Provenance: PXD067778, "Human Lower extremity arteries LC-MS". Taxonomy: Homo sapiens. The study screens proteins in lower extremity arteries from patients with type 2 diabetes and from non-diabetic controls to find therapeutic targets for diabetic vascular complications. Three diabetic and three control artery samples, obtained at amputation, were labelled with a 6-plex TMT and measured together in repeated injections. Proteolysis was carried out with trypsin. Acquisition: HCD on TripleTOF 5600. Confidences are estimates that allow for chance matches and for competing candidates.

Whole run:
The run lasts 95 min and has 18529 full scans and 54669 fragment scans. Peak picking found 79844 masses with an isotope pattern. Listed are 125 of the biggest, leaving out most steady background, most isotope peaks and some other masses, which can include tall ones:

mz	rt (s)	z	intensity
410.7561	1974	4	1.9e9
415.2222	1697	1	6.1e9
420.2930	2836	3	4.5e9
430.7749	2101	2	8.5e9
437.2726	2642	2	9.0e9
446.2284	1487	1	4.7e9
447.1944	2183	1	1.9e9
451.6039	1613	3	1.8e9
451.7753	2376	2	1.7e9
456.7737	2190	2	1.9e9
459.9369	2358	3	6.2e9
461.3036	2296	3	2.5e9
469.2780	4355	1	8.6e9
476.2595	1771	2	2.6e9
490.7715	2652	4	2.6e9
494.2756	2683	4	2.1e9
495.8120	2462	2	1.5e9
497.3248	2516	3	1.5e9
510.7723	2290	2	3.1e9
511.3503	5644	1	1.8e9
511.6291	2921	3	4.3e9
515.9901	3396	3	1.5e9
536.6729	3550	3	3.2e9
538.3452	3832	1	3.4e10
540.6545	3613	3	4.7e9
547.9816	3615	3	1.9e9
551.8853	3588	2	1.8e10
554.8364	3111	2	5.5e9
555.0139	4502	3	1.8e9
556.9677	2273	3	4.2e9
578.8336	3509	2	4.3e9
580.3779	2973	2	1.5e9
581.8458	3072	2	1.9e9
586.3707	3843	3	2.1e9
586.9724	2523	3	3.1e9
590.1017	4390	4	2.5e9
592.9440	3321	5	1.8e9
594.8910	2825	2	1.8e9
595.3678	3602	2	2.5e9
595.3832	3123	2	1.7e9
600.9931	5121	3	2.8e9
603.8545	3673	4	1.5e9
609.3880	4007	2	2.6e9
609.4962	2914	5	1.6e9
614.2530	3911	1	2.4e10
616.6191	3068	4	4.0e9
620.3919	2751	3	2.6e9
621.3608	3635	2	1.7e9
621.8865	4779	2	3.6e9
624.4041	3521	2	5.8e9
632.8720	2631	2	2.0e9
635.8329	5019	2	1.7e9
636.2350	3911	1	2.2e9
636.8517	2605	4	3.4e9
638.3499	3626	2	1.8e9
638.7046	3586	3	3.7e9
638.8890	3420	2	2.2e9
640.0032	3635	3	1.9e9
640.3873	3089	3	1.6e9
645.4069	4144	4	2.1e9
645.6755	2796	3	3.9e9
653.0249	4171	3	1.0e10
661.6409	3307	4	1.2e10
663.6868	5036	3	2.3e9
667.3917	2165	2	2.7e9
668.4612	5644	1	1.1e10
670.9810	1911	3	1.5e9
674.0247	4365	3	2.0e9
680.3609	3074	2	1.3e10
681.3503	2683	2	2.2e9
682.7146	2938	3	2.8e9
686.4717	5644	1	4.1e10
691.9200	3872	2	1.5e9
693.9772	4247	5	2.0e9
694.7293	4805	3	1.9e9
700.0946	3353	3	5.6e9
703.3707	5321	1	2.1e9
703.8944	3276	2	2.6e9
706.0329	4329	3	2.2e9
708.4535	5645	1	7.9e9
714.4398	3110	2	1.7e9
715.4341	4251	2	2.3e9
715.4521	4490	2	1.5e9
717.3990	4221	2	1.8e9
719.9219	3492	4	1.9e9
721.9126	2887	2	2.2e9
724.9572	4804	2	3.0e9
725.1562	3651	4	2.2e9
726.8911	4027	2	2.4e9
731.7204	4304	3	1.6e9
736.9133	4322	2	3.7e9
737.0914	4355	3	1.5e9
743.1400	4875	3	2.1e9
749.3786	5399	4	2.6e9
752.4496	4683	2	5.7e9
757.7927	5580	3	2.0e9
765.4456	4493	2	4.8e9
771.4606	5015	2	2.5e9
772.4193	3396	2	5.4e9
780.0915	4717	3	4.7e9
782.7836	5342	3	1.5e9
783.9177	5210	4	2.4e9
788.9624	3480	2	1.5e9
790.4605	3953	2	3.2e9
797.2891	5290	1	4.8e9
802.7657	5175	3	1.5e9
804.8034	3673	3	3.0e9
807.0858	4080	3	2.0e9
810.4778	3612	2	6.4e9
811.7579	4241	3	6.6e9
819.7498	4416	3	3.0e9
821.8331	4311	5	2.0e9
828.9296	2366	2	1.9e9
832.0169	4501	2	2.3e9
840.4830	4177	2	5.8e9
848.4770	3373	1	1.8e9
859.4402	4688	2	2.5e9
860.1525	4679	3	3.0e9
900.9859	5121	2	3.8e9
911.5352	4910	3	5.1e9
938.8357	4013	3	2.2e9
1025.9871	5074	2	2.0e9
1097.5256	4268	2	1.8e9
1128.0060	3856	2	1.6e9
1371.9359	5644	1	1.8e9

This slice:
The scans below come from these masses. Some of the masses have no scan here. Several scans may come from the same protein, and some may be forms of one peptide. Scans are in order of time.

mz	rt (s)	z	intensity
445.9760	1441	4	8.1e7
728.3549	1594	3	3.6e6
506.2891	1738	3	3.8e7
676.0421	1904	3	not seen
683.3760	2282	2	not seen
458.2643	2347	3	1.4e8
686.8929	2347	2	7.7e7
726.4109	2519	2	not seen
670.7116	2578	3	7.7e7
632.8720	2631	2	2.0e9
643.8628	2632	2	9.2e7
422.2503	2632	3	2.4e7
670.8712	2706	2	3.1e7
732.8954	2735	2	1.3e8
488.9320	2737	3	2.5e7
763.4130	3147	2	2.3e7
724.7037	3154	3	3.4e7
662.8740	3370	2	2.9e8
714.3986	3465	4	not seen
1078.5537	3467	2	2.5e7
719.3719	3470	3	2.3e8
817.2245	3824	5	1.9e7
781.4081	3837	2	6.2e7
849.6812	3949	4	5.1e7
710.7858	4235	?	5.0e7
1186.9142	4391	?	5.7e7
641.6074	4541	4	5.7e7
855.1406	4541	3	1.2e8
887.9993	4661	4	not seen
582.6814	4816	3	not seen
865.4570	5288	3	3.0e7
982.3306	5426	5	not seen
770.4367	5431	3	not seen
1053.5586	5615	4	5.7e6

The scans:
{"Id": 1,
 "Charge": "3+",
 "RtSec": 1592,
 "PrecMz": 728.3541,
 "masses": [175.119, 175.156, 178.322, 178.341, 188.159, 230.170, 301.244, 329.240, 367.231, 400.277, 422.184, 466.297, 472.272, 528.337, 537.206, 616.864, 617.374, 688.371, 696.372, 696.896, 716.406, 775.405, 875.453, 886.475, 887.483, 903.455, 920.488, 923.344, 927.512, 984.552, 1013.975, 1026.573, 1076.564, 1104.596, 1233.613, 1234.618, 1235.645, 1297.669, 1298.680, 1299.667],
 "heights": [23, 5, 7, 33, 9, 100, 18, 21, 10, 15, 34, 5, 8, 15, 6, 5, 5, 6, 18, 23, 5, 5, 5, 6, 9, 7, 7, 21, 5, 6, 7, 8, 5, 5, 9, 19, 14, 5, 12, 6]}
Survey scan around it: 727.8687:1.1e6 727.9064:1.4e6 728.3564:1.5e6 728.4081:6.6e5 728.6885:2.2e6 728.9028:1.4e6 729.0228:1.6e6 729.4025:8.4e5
What each peak is:
175.119  y1
230.170  whole tag
301.244  a1
329.240  b1
400.277  b2
422.184  y3
528.337  b3
537.206  y4
688.371  b4
775.405  b5
903.455  b6
923.344  y7
Top hit: (+229.16)-VAQC(+57.02)SQK(+229.16)PC(+57.02)EDSC(+57.02)R, very strong
Source protein: von Willebrand factor (VWF, P04275)

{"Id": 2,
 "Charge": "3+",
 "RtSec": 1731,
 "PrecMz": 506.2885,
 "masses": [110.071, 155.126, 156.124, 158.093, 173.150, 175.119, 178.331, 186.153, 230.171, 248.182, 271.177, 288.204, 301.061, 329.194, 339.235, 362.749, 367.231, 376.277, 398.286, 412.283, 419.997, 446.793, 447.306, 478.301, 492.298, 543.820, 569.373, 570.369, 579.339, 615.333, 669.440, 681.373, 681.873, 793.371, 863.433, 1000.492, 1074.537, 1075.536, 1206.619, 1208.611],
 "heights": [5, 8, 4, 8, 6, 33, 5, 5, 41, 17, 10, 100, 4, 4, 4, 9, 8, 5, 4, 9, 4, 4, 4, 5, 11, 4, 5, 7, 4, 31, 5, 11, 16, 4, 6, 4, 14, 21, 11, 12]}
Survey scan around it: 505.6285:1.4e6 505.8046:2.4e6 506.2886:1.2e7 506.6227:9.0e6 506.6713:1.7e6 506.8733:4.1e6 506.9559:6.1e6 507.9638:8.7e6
What each peak is:
110.071  imm. H
158.093  y1-NH3
175.119  y1
230.171  whole tag
271.177  y2-NH3
288.204  y2
339.235  a1
362.749  b2++
367.231  b1
412.283  b3++
492.298  b4++
615.333  b6++
793.371  y6
Top hit: (+229.16)-HK(+229.16)VC(+57.02)MDLR, very strong
Source protein: Troponin I, fast skeletal muscle (TNNI2, P48788)

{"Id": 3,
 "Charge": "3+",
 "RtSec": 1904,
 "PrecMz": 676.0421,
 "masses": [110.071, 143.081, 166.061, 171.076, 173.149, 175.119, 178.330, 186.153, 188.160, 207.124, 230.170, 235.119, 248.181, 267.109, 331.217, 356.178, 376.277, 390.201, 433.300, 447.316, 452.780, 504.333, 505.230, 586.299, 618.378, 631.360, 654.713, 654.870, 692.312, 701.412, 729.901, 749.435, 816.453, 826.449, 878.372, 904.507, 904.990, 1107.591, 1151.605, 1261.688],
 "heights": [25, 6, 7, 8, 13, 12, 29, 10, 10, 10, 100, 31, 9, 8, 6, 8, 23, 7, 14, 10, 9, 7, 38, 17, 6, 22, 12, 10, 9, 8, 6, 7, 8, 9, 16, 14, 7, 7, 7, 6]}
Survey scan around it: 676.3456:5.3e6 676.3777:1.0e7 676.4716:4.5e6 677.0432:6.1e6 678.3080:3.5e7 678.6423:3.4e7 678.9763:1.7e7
What each peak is:
230.170  whole tag
331.217  b1
376.277  y1
452.780  b4++
504.333  y2
618.378  y3
631.360  b7++
654.713  parent-CH4SO+++
701.412  y4-CH4SO
1261.688  b7
Top hit: (+229.16)-TSK(+229.16)ELEDM(+15.99)NQK(+229.16), strong
Source protein: Troponin I, fast skeletal muscle (TNNI2, P48788)

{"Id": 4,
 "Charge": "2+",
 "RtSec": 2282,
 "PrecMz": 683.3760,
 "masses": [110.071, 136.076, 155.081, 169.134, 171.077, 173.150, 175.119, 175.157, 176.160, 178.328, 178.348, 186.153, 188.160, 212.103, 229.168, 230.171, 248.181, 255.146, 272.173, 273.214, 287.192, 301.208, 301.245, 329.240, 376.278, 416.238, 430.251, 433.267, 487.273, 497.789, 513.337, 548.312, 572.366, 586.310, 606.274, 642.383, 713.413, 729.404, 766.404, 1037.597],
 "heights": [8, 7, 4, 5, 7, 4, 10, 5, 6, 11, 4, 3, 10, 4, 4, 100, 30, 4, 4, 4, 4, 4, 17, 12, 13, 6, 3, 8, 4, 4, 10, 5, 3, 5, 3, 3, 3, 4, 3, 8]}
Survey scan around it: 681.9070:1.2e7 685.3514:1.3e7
What each peak is:
230.171  whole tag
273.214  a1
301.208  b1
376.278  y1
430.251  b2
487.273  b3
729.404  b5
766.404  y4
Top hit: (+229.16)-AEGLEC(+57.02)TK(+229.16), strong
Source protein: von Willebrand factor (VWF, P04275)

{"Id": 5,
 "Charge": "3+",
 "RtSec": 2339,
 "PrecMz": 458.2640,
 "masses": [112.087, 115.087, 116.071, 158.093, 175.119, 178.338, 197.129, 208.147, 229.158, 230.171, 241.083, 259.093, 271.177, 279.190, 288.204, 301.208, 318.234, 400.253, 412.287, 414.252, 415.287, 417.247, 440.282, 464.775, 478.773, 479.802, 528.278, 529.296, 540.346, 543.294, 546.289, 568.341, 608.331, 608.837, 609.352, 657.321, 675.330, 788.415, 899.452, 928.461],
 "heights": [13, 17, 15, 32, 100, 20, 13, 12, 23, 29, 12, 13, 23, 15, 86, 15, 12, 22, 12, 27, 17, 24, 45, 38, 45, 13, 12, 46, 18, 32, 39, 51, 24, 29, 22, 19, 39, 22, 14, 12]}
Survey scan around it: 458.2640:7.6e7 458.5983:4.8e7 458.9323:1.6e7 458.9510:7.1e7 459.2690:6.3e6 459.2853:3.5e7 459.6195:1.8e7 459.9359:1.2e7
What each peak is:
112.087  imm. R-NH3
158.093  y1-NH3
175.119  y1
229.158  b2++
230.171  whole tag
241.083  EE-H2O internal
259.093  EE internal
271.177  y2-NH3
288.204  y2
301.208  b1
414.252  b5++
417.247  y3
440.282  b2-NH3
478.773  b6++
528.278  y4-H2O
543.294  b7++
546.289  y4
568.341  b3-NH3
657.321  y5-H2O
675.330  y5
788.415  y6
899.452  y7-NH3
Top hit: (+229.16)-ARQLEEELR, very strong
Source protein: Isoform 2 of Tropomyosin beta chain (TPM2, P07951-2) (or a close relative)

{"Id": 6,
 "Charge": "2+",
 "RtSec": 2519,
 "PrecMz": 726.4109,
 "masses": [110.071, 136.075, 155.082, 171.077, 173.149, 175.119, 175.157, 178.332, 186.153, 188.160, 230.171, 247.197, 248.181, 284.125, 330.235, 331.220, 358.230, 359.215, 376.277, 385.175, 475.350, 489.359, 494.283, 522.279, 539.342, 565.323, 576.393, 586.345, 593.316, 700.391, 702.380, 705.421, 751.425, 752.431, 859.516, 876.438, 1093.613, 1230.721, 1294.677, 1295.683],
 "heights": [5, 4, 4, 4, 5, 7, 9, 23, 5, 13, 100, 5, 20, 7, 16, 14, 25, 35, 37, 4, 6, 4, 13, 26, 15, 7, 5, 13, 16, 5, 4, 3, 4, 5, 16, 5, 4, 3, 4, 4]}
What each peak is:
136.075  imm. Y
230.171  whole tag
284.125  PGE internal
331.220  a1
359.215  b1
376.277  y1
385.175  PGET internal
475.350  y2
494.283  a2
522.279  b2
565.323  a3
576.393  y3
593.316  b3
859.516  y6
876.438  b6
1093.613  y8
Top hit: (+229.16)-EYAPGETVK(+229.16), very strong
Source protein: von Willebrand factor (VWF, P04275)

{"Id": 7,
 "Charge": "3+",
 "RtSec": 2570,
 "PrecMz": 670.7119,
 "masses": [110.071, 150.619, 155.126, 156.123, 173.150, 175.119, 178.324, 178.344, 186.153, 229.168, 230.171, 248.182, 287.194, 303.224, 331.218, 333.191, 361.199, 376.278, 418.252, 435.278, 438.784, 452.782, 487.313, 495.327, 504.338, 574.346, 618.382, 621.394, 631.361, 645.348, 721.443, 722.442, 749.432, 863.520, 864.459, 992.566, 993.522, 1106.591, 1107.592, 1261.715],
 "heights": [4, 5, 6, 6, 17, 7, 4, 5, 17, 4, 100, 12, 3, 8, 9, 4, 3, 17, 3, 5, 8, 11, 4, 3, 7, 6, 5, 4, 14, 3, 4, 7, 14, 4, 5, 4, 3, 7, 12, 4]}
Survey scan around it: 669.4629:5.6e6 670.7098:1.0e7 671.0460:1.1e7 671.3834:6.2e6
Compared with scan 3, this peptide measures about 15.99 Da lighter. Recurring here: that scan's b1, b4++, b7, b7++, y1, y2 and y3.
What each peak is:
230.171  whole tag
303.224  a1
331.218  b1
376.278  y1
418.252  b2
452.782  b4++
487.313  y2-NH3
504.338  y2
574.346  SK(+229.16)E internal
618.382  y3
631.361  b7++
749.432  y4
864.459  y5
1106.591  y7
1261.715  b7
Top hit: (+229.16)-TSK(+229.16)ELEDMNQK(+229.16), very strong
Source protein: Troponin I, fast skeletal muscle (TNNI2, P48788)

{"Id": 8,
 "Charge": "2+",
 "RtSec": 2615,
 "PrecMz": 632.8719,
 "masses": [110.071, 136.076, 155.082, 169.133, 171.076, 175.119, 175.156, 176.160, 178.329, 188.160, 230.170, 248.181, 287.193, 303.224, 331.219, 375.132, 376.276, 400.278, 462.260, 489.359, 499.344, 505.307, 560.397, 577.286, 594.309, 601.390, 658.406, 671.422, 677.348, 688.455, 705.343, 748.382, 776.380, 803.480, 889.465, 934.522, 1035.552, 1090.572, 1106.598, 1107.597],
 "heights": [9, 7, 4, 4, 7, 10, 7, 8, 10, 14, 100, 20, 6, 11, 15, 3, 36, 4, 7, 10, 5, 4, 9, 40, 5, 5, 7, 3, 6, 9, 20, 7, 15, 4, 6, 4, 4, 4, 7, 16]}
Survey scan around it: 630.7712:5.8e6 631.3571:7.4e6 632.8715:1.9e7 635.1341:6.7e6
What each peak is:
230.170  whole tag
303.224  a1
331.219  b1
375.132  MDQ internal
376.276  y1
462.260  b2
489.359  y2
560.397  y3
577.286  b3
671.422  y4-NH3
677.348  a4
688.455  y4
705.343  b4
748.382  a5
776.380  b5
803.480  y5
889.465  b6
934.522  y6
Top hit: (+229.16)-TMDQALK(+229.16), very strong
Source protein: Isoform 2 of Tropomyosin beta chain (TPM2, P07951-2) (or a close relative)

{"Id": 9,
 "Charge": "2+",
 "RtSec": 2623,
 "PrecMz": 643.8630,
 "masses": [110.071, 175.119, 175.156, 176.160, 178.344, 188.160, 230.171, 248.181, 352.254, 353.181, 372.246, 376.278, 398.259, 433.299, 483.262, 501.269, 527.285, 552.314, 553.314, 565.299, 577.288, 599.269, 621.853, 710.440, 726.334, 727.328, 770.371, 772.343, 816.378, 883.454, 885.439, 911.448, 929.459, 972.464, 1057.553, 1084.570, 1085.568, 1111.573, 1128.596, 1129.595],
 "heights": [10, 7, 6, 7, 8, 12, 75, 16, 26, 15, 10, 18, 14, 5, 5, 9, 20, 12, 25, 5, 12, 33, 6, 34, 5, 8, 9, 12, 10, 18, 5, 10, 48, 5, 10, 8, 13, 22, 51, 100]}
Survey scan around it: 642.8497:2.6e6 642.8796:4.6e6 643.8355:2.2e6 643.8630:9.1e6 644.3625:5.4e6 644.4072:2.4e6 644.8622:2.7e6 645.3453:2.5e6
What each peak is:
230.171  whole tag
376.278  y1
599.269  b3
727.328  b4
883.454  a6
911.448  b6
Top hit: (+229.16)-TMDQALK(+229.16) + a sodium ion in place of a proton (+21.982 Da) (site open), very weak
Source protein: Isoform 2 of Tropomyosin beta chain (TPM2, P07951-2) (or a close relative), if the peptide is right

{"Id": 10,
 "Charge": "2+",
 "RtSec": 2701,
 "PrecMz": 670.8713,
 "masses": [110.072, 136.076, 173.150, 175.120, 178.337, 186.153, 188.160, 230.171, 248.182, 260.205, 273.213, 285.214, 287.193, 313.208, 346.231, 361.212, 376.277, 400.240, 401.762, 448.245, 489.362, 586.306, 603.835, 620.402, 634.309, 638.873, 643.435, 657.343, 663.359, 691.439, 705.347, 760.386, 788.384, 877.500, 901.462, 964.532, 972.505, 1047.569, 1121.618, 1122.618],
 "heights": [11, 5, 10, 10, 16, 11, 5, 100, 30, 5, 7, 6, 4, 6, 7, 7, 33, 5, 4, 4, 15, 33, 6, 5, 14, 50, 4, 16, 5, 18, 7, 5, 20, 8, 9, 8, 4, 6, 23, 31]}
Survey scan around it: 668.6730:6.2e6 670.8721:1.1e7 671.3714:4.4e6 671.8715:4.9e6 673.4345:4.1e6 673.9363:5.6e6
What each peak is:
230.171  whole tag
361.212  b1
376.277  y1
448.245  b2
489.362  y2
634.309  b4
638.873  parent-CH4SO++
643.435  y4-CH4SO
705.347  b5
788.384  b6-CH4SO
901.462  b7-CH4SO
Top hit: (+229.16)-MSADAM(+15.99)LK(+229.16), weak; else (+229.16)-M(+15.99)SADAMLK(+229.16), weak
Source protein: Troponin I, fast skeletal muscle (TNNI2, P48788)

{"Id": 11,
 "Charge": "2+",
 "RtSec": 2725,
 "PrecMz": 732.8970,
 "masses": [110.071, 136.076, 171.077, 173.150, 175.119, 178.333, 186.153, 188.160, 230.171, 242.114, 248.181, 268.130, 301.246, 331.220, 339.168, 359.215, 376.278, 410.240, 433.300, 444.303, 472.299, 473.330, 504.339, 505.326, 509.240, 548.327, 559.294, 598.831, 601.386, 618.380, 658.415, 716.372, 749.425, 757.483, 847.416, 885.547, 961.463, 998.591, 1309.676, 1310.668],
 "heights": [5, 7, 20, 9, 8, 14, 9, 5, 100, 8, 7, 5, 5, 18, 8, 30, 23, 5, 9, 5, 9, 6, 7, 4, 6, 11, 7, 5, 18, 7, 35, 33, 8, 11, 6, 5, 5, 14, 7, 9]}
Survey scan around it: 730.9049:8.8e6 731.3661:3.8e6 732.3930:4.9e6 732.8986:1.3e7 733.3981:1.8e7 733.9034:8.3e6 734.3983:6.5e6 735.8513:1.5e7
Against scan 7, this peptide measures about 545.33 Da lighter. Recurring here: scan 7's y1, y2, y3 and y4. Moved by the same mass: that scan's b7 to 716.372 (b4 here).
What each peak is:
230.171  whole tag
331.220  a1
359.215  b1
376.278  y1
444.303  a2
472.299  b2
504.339  y2
618.380  y3
716.372  b4
749.425  y4
847.416  b5
961.463  b6
Top hit: (+229.16)-ELEDMNQK(+229.16), very strong
Source protein: Troponin I, fast skeletal muscle (TNNI2, P48788)

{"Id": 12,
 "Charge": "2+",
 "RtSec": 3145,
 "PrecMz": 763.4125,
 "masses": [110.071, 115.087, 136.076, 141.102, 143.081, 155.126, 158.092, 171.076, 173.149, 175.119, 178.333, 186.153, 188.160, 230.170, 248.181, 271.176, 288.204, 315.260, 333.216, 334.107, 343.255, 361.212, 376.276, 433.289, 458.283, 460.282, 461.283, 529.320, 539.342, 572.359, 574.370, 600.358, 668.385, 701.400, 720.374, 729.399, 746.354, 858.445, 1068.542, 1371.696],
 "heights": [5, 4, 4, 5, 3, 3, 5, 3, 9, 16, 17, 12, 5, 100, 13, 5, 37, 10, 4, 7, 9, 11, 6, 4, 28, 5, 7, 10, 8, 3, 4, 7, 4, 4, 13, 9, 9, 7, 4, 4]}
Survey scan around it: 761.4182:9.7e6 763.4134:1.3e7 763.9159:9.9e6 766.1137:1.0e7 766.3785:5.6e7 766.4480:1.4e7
What each peak is:
136.076  imm. Y
230.170  whole tag
315.260  a1
343.255  b1
458.283  b2
529.320  b3
539.342  y2
572.359  a4
600.358  b4
668.385  y3
701.400  a5
729.399  b5
858.445  b6
1068.542  y7
Top hit: (+229.16)-IDAAEEEK(+229.16)Y, very strong
Source protein: Troponin I, fast skeletal muscle (TNNI2, P48788)

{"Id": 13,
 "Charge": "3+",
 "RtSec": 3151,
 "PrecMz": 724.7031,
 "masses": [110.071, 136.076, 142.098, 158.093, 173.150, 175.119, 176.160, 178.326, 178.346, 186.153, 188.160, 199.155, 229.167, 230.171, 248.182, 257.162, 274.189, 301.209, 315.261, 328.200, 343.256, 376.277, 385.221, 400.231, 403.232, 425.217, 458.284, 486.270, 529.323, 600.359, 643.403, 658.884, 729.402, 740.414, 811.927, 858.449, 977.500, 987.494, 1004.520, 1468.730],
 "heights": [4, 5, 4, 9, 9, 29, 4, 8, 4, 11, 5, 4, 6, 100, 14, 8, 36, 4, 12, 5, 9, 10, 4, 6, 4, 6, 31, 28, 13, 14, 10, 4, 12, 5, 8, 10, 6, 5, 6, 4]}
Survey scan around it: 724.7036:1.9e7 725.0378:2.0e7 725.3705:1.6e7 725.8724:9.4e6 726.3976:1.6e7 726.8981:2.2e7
Compared with scan 12, the neutral mass is about 646.28 Da heavier. Shared peaks include that scan's b1, b2, b3, b4, b5 and b6.
What each peak is:
136.076  imm. Y
158.093  y1-NH3
175.119  y1
230.171  whole tag
257.162  y2-NH3
274.189  y2
315.261  a1
343.256  b1
385.221  y3-H2O
403.232  y3
458.284  b2
486.270  y4-CH4SO
529.323  b3
600.359  b4
729.402  b5
811.927  b10++
858.449  b6
987.494  b7
Top hit: (+229.16)-IDAAEEEK(+229.16)YDM(+15.99)EVR, very strong
Source protein: Troponin I, fast skeletal muscle (TNNI2, P48788)

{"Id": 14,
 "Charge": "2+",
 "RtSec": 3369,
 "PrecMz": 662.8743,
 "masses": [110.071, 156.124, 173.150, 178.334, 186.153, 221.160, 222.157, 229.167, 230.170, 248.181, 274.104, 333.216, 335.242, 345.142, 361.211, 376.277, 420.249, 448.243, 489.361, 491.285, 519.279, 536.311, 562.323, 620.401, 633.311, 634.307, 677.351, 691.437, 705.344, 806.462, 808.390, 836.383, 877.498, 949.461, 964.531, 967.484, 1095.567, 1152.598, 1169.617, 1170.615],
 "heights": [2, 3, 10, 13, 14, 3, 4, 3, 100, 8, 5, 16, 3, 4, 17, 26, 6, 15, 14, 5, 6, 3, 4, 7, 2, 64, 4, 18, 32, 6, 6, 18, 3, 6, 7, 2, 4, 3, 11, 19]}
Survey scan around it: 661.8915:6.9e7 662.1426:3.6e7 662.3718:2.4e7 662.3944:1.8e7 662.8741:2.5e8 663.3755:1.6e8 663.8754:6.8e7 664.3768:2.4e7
What each peak is:
230.170  whole tag
274.104  SAD internal
333.216  a1
345.142  SADA internal
361.211  b1
376.277  y1
420.249  a2
448.243  b2
489.361  y2
491.285  a3
519.279  b3
620.401  y3
634.307  b4
677.351  a5
691.437  y4
705.344  b5
806.462  y5
808.390  a6
836.383  b6
877.498  y6
949.461  b7
964.531  y7
Top hit: (+229.16)-MSADAMLK(+229.16), very strong
Source protein: Troponin I, fast skeletal muscle (TNNI2, P48788)

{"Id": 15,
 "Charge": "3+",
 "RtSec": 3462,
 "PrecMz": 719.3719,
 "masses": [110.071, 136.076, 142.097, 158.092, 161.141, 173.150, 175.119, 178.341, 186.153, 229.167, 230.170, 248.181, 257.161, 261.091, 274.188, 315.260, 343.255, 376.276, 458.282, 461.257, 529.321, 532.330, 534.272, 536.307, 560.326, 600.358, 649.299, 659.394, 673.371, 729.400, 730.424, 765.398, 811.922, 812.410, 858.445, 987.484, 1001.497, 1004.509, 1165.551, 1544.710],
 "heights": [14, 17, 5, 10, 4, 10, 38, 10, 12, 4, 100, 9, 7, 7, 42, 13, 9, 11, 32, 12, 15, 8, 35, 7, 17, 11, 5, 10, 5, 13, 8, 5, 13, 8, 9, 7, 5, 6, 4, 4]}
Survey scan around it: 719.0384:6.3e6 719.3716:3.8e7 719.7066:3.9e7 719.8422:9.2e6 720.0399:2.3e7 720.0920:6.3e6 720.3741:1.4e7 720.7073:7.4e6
Relative to scan 13, the neutral mass is about 15.99 Da lighter. Recurring here: that scan's b3, b4, b5, b6, b7, b10++, y1 and y2.
What each peak is:
136.076  imm. Y
158.092  y1-NH3
175.119  y1
230.170  whole tag
257.161  y2-NH3
261.091  ME internal
274.188  y2
315.260  a1
343.255  b1
458.282  b2
529.321  b3
534.272  y4
600.358  b4
649.299  y5
729.400  b5
765.398  EK(+229.16)YD internal
811.922  b10++
858.445  b6
987.484  b7
Top hit: (+229.16)-IDAAEEEK(+229.16)YDMEVR, very strong
Source protein: Troponin I, fast skeletal muscle (TNNI2, P48788)
Probably co-isolated: (+229.16)-GSSVVAYEGQSWHDYC(+57.02)FHC(+57.02)K(+229.16) (4+, m/z 719.59): y1 376.276, b3 461.257, y2 536.307, b4 560.326, b5 659.394, y3 673.371

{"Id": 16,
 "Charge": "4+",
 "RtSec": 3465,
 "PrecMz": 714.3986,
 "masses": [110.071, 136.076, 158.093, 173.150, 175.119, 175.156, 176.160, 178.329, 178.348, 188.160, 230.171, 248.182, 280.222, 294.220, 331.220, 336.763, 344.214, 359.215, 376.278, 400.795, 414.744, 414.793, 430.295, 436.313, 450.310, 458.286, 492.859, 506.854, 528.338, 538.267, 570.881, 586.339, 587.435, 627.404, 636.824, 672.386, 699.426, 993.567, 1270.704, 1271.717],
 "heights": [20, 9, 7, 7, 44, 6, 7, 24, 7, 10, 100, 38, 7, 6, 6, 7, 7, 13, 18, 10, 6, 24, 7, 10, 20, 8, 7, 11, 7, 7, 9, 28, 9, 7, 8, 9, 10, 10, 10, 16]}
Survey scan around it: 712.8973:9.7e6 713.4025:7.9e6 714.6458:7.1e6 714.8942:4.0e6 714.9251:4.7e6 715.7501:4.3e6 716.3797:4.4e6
What each peak is:
158.093  y1-NH3
175.119  y1
230.171  whole tag
294.220  b1++
414.744  y7++
414.793  b3++
450.310  b4++
506.854  b5++
570.881  b6++
587.435  b1
636.824  y11++
672.386  y6
Top hit: (+229.16)-K(+229.16)IQALQQQADEAEDRAQGLQR, strong
Source protein: Tropomyosin alpha-4 chain (TPM4, P67936)

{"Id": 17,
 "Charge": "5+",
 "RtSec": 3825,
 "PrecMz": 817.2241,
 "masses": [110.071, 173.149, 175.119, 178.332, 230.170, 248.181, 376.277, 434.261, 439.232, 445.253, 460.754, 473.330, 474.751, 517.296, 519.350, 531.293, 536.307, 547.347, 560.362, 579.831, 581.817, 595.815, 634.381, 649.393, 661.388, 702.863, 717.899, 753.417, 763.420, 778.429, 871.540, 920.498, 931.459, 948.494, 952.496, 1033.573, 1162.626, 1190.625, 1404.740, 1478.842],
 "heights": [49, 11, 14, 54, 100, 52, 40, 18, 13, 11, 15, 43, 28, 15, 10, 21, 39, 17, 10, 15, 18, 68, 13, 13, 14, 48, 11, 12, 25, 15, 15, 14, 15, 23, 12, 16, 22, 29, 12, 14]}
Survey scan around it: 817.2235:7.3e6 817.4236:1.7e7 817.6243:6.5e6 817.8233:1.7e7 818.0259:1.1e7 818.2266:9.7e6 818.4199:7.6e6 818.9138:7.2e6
What each peak is:
110.071  imm. H
230.170  whole tag
376.277  y1
445.253  PPLH internal
531.293  a3
536.307  y2
579.831  b6++
649.393  y3
717.899  b8++
753.417  b9++
778.429  y4
Top hit: (+229.16)-EAEK(+229.16)QNYLAEHC(+57.02)PPLHIPGSMSEVQELC(+57.02)K(+229.16), strong
Source protein: Troponin I, fast skeletal muscle (TNNI2, P48788)

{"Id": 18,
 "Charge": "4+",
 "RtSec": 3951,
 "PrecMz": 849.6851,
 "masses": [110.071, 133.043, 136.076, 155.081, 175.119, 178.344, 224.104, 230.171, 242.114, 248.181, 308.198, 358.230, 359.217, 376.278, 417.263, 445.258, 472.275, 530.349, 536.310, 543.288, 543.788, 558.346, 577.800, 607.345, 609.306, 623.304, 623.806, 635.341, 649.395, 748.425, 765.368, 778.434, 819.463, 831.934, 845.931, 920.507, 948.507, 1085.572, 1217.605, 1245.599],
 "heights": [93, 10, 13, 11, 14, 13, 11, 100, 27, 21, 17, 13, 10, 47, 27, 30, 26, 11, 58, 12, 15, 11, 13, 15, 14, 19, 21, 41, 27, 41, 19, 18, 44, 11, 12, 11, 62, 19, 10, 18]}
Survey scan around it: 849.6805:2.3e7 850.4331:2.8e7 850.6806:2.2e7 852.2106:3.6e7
Relative to scan 17, this peptide measures about 686.37 Da lighter. Recurring here: that scan's y1, y2, y3 and y4.
What each peak is:
110.071  imm. H
133.043  imm. C(cam)
136.076  imm. Y
155.081  PG internal
224.104  PGS-H2O internal
230.171  whole tag
242.114  PGS internal
308.198  PPL internal
358.230  b1
376.278  y1
445.258  PPLH internal
472.275  b2
536.310  y2
543.288  b7++
543.788  b7++ isotope
558.346  PPLHI internal
607.345  a3
623.304  b8++
623.806  b8++ isotope
635.341  b3
649.395  y3
748.425  b4
778.434  y4
819.463  b5
920.507  a6
948.507  b6
1085.572  b7
1217.605  a8
1245.599  b8
Top hit: (+229.16)-QNYLAEHC(+57.02)PPLHIPGSMSEVQELC(+57.02)K(+229.16), very strong
Source protein: Troponin I, fast skeletal muscle (TNNI2, P48788)

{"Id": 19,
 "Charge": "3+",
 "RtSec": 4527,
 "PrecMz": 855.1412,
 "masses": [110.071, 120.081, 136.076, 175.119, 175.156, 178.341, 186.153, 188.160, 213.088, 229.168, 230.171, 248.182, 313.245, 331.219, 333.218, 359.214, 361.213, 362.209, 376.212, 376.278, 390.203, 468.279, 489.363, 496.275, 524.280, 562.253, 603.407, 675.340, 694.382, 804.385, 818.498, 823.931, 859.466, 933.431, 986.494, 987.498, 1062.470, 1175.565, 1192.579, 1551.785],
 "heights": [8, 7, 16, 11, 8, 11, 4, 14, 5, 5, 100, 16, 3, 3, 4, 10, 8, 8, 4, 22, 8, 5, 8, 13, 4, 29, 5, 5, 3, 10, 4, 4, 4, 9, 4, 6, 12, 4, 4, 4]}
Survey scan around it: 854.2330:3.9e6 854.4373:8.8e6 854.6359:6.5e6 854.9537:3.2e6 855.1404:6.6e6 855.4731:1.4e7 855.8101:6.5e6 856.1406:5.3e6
What each peak is:
230.171  whole tag
362.209  a1
376.278  y1
390.203  b1
489.363  y2
562.253  b3
603.407  y3
675.340  b4
804.385  b5
818.498  y5
823.931  b10++
933.431  b6
1062.470  b7
Top hit: (+229.16)-C(+57.02)GDLEEELK(+229.16)NVTNNLK(+229.16), very strong
Source protein: Tropomyosin alpha-4 chain (TPM4, P67936)

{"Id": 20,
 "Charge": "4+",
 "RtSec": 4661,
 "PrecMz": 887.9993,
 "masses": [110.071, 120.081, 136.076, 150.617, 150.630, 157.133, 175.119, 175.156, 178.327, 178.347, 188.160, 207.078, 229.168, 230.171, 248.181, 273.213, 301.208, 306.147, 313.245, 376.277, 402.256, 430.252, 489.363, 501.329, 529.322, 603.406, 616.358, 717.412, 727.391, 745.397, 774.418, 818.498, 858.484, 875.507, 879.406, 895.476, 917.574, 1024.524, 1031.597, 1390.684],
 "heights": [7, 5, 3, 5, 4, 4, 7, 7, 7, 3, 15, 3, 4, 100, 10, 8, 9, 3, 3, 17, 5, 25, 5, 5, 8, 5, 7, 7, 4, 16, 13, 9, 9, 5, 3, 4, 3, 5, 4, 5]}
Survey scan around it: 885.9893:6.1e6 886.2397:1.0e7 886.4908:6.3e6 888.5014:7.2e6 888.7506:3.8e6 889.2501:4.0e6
Compared with scan 19, this peptide measures about 985.57 Da heavier. The peaks in common include scan 19's y1, y2, y3 and y5.
What each peak is:
230.171  whole tag
273.213  a1
301.208  b1
376.277  y1
402.256  a2
430.252  b2
489.363  y2
501.329  y9+++
529.322  b3
603.406  y3
616.358  b4
727.391  b5-H2O
745.397  b5
774.418  b10++
818.498  y5
858.484  b6
895.476  b12++
917.574  y6
1024.524  b14++
Top hit: (+229.16)-AEVSELK(+229.16)C(+57.02)GDLEEELK(+229.16)NVTNNLK(+229.16), very strong
Source protein: Tropomyosin alpha-4 chain (TPM4, P67936)

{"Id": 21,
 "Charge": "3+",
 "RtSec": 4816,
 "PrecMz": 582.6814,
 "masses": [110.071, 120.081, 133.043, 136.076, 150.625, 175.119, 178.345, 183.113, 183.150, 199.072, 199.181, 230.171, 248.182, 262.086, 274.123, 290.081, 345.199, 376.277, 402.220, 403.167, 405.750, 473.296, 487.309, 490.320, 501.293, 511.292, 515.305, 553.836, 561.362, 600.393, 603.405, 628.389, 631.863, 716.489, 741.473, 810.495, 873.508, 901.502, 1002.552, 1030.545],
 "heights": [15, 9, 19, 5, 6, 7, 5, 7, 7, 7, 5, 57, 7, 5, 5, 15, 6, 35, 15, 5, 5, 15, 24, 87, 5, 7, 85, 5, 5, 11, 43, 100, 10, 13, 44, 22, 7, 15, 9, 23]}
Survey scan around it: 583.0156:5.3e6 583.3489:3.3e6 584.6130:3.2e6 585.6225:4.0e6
What each peak is:
133.043  imm. C(cam)
230.171  whole tag
262.086  C(+57.02)E-CO internal
274.123  LC(+57.02) internal
290.081  C(+57.02)E internal
345.199  b1
376.277  y1
402.220  b2
403.167  LC(+57.02)E internal
473.296  y2-NH3
487.309  a3
490.320  y2
515.305  b3
600.393  a4
603.405  y3
628.389  b4
716.489  y4
741.473  b5
873.508  a6
901.502  b6
1002.552  a7
1030.545  b7
Top hit: (+229.16)-DGIILC(+57.02)ELINK(+229.16), very strong
Source protein: Calponin-3 (CNN3, Q15417)

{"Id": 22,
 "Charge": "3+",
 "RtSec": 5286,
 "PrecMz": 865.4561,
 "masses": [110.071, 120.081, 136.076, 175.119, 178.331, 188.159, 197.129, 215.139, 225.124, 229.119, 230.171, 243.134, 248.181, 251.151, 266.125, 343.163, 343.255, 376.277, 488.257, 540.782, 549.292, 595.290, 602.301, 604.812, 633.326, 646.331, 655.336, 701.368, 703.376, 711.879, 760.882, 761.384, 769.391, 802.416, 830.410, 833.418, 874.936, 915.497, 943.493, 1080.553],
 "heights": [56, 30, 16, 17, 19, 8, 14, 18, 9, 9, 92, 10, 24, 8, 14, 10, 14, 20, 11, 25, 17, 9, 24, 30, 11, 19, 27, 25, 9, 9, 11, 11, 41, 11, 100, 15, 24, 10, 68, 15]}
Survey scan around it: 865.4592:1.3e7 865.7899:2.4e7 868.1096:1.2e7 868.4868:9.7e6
What each peak is:
110.071  imm. H
197.129  TL-H2O internal
215.139  TL internal
225.124  EI-H2O internal
229.119  y2-NH3
230.171  whole tag
243.134  EI internal
251.151  IH internal
266.125  HQ internal
343.163  y3-NH3
488.257  b2
540.782  b7++
602.301  b3
604.812  b8++
646.331  b9-H2O++
655.336  b9++
701.368  b4
711.879  b10++
760.882  b11-NH3++
761.384  b11-NH3++ isotope
769.391  b11++
802.416  a5
830.410  b5
833.418  b12++
874.936  b13-H2O++
915.497  a6
943.493  b6
1080.553  b7
Top hit: (+229.16)-EENVEIHQTLDQTLLELNNL, very strong
Source protein: Isoform 2 of Tropomyosin beta chain (TPM2, P07951-2) (or a close relative)

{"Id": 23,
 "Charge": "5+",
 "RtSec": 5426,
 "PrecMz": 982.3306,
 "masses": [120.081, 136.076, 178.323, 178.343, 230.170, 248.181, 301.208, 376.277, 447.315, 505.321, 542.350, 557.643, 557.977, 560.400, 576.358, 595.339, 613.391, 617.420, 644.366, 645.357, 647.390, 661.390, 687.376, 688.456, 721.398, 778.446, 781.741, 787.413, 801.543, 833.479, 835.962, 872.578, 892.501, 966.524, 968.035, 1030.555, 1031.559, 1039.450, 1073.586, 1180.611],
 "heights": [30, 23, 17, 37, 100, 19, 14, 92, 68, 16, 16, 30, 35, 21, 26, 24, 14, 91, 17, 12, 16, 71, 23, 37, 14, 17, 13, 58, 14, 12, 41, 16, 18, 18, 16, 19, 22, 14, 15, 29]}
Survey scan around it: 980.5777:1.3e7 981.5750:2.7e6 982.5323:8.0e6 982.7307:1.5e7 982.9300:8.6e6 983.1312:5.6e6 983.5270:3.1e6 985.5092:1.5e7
What each peak is:
120.081  imm. F
136.076  imm. Y
230.170  whole tag
301.208  b1
376.277  y1
447.315  y2
542.350  b3
557.643  b11+++
557.977  b11+++ isotope
560.400  y3
595.339  b12+++
613.391  b4
617.420  y4
644.366  b13+++
661.390  b8++
687.376  b14+++
688.456  y5
778.446  b10++
787.413  b17+++
801.543  y6
833.479  b6
835.962  b11++
872.578  y7
892.501  b12++
1030.555  b14++
1180.611  b17++
Top hit: (+229.16)-AIQAYGMK(+229.16)PHDIFEANDLFENGNMTQVQTTLVALAGLAK(+229.16), strong
Source protein: Calponin-3 (CNN3, Q15417)

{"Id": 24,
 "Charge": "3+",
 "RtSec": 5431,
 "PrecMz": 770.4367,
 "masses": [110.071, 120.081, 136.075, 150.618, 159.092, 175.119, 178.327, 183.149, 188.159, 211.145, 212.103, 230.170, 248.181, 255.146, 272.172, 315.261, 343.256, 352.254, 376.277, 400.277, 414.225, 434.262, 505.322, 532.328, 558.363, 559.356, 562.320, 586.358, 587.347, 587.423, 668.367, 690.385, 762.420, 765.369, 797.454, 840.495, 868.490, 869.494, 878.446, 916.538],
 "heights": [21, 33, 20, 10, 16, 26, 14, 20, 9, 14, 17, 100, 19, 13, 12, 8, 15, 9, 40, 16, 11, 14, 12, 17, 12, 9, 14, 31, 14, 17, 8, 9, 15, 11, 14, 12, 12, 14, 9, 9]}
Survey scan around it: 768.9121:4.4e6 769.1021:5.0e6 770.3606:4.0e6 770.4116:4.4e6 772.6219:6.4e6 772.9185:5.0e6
What each peak is:
120.081  imm. F
159.092  imm. W
175.119  y1
230.170  whole tag
255.146  y2-NH3
272.172  y2
315.261  a1
343.256  b1
400.277  b2
558.363  a3
586.358  b3
762.420  y6
797.454  b5
840.495  a6
868.490  b6
Top hit: (+229.16)-IGWPNAPILIQDFETLPR, strong
Source protein: von Willebrand factor (VWF, P04275)

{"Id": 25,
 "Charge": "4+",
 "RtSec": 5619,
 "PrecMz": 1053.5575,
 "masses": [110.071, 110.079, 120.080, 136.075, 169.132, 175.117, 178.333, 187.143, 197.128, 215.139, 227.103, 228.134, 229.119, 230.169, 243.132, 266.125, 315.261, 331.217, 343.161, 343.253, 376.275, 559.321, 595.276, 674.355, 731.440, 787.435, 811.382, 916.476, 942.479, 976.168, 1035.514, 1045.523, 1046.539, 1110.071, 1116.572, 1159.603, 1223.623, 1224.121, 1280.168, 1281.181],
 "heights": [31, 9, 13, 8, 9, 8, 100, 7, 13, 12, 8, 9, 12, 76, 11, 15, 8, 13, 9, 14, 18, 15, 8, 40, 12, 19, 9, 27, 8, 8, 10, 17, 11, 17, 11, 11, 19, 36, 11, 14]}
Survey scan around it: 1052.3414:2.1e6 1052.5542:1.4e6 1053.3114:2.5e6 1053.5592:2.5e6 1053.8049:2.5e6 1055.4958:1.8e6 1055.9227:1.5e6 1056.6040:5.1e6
What each peak is:
110.071  imm. H
228.134  y2-H2O
229.119  y2-NH3
230.169  whole tag
331.217  b1
343.161  y3-NH3
559.321  b3
674.355  b4
787.435  b5
916.476  b6
942.479  b21+++
976.168  b22+++
1045.523  b7
1110.071  b16++
1159.603  b17++
1224.121  b18++
Top hit: (+229.16)-TIDDLEETLASAK(+229.16)EEN(+0.98)VEIHQTLDQTLLELNNL, weak; else (+229.16)-TIDDLEETLASAK(+229.16)EENVEIHQTLDQTLLELNNL isolated at M+1, very weak
Source protein: Isoform 2 of Tropomyosin beta chain (TPM2, P07951-2) (or a close relative), if the peptide is right

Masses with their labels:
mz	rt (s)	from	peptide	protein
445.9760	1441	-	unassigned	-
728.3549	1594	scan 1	(+229.16)-VAQC(+57.02)SQK(+229.16)PC(+57.02)EDSC(+57.02)R	VWF
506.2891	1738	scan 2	(+229.16)-HK(+229.16)VC(+57.02)MDLR	TNNI2
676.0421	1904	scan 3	(+229.16)-TSK(+229.16)ELEDM(+15.99)NQK(+229.16)	TNNI2
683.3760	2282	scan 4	(+229.16)-AEGLEC(+57.02)TK(+229.16)	VWF
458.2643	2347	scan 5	(+229.16)-ARQLEEELR	TPM2 (or a close relative)
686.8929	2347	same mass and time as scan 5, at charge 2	(+229.16)-ARQLEEELR	TPM2 (or a close relative)
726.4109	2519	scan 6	(+229.16)-EYAPGETVK(+229.16)	VWF
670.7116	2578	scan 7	(+229.16)-TSK(+229.16)ELEDMNQK(+229.16)	TNNI2
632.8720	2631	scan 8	(+229.16)-TMDQALK(+229.16)	TPM2 (or a close relative)
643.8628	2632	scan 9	(+229.16)-TMDQALK(+229.16) + a sodium ion in place of a proton (+21.982 Da) (site open) (only a guess)	TPM2 (or a close relative), if the peptide is right
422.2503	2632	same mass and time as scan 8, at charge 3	(+229.16)-TMDQALK(+229.16)	TPM2 (or a close relative)
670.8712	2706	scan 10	(+229.16)-MSADAM(+15.99)LK(+229.16) (site uncertain)	TNNI2
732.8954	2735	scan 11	(+229.16)-ELEDMNQK(+229.16)	TNNI2
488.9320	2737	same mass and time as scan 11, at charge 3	(+229.16)-ELEDMNQK(+229.16)	TNNI2
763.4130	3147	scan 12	(+229.16)-IDAAEEEK(+229.16)Y	TNNI2
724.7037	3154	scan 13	(+229.16)-IDAAEEEK(+229.16)YDM(+15.99)EVR	TNNI2
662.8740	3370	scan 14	(+229.16)-MSADAMLK(+229.16)	TNNI2
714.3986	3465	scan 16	(+229.16)-K(+229.16)IQALQQQADEAEDRAQGLQR	TPM4
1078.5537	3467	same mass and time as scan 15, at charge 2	(+229.16)-IDAAEEEK(+229.16)YDMEVR	TNNI2
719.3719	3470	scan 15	(+229.16)-IDAAEEEK(+229.16)YDMEVR	TNNI2
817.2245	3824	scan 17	(+229.16)-EAEK(+229.16)QNYLAEHC(+57.02)PPLHIPGSMSEVQELC(+57.02)K(+229.16)	TNNI2
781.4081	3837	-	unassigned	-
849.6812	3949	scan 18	(+229.16)-QNYLAEHC(+57.02)PPLHIPGSMSEVQELC(+57.02)K(+229.16)	TNNI2
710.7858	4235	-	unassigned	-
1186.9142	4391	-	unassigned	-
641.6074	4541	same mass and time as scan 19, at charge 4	(+229.16)-C(+57.02)GDLEEELK(+229.16)NVTNNLK(+229.16)	TPM4
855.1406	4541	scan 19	(+229.16)-C(+57.02)GDLEEELK(+229.16)NVTNNLK(+229.16)	TPM4
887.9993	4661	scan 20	(+229.16)-AEVSELK(+229.16)C(+57.02)GDLEEELK(+229.16)NVTNNLK(+229.16)	TPM4
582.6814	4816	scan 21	(+229.16)-DGIILC(+57.02)ELINK(+229.16)	CNN3
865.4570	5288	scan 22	(+229.16)-EENVEIHQTLDQTLLELNNL	TPM2 (or a close relative)
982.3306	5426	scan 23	(+229.16)-AIQAYGMK(+229.16)PHDIFEANDLFENGNMTQVQTTLVALAGLAK(+229.16)	CNN3
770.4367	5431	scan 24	(+229.16)-IGWPNAPILIQDFETLPR	VWF
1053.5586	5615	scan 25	(+229.16)-TIDDLEETLASAK(+229.16)EEN(+0.98)VEIHQTLDQTLLELNNL (uncertain)	TPM2 (or a close relative), if the peptide is right

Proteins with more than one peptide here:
- Scans 1, 4, 6 and 24: 4 peptides of von Willebrand factor (VWF, P04275). These scans cover residues 783-790, 835-843, 1642-1659 and 2465-2478 of its 2813 residues.
- Scans 2, 3, 7, 10, 11, 12, 13, 14, 15, 17 and 18: 8 peptides of Troponin I, fast skeletal muscle (TNNI2, P48788). These scans cover residues 38-66, 72-85, 89-99, 117-124 and 131-138 of its 182 residues.
- Scans 5, 8 and 22: 3 peptides of Isoform 2 of Tropomyosin beta chain (TPM2, P07951-2). These scans cover residues 190-205 and 265-284 of its 284 residues. Each could also come from a close relative. Scans 9 and 25 may belong here too.
- Scans 16, 19 and 20: 3 peptides of Tropomyosin alpha-4 chain (TPM4, P67936). These scans cover residues 13-33 and 147-169 of its 248 residues.
- Scans 21 and 23: 2 peptides of Calponin-3 (CNN3, Q15417). These scans cover residues 54-64 and 92-130 of its 329 residues.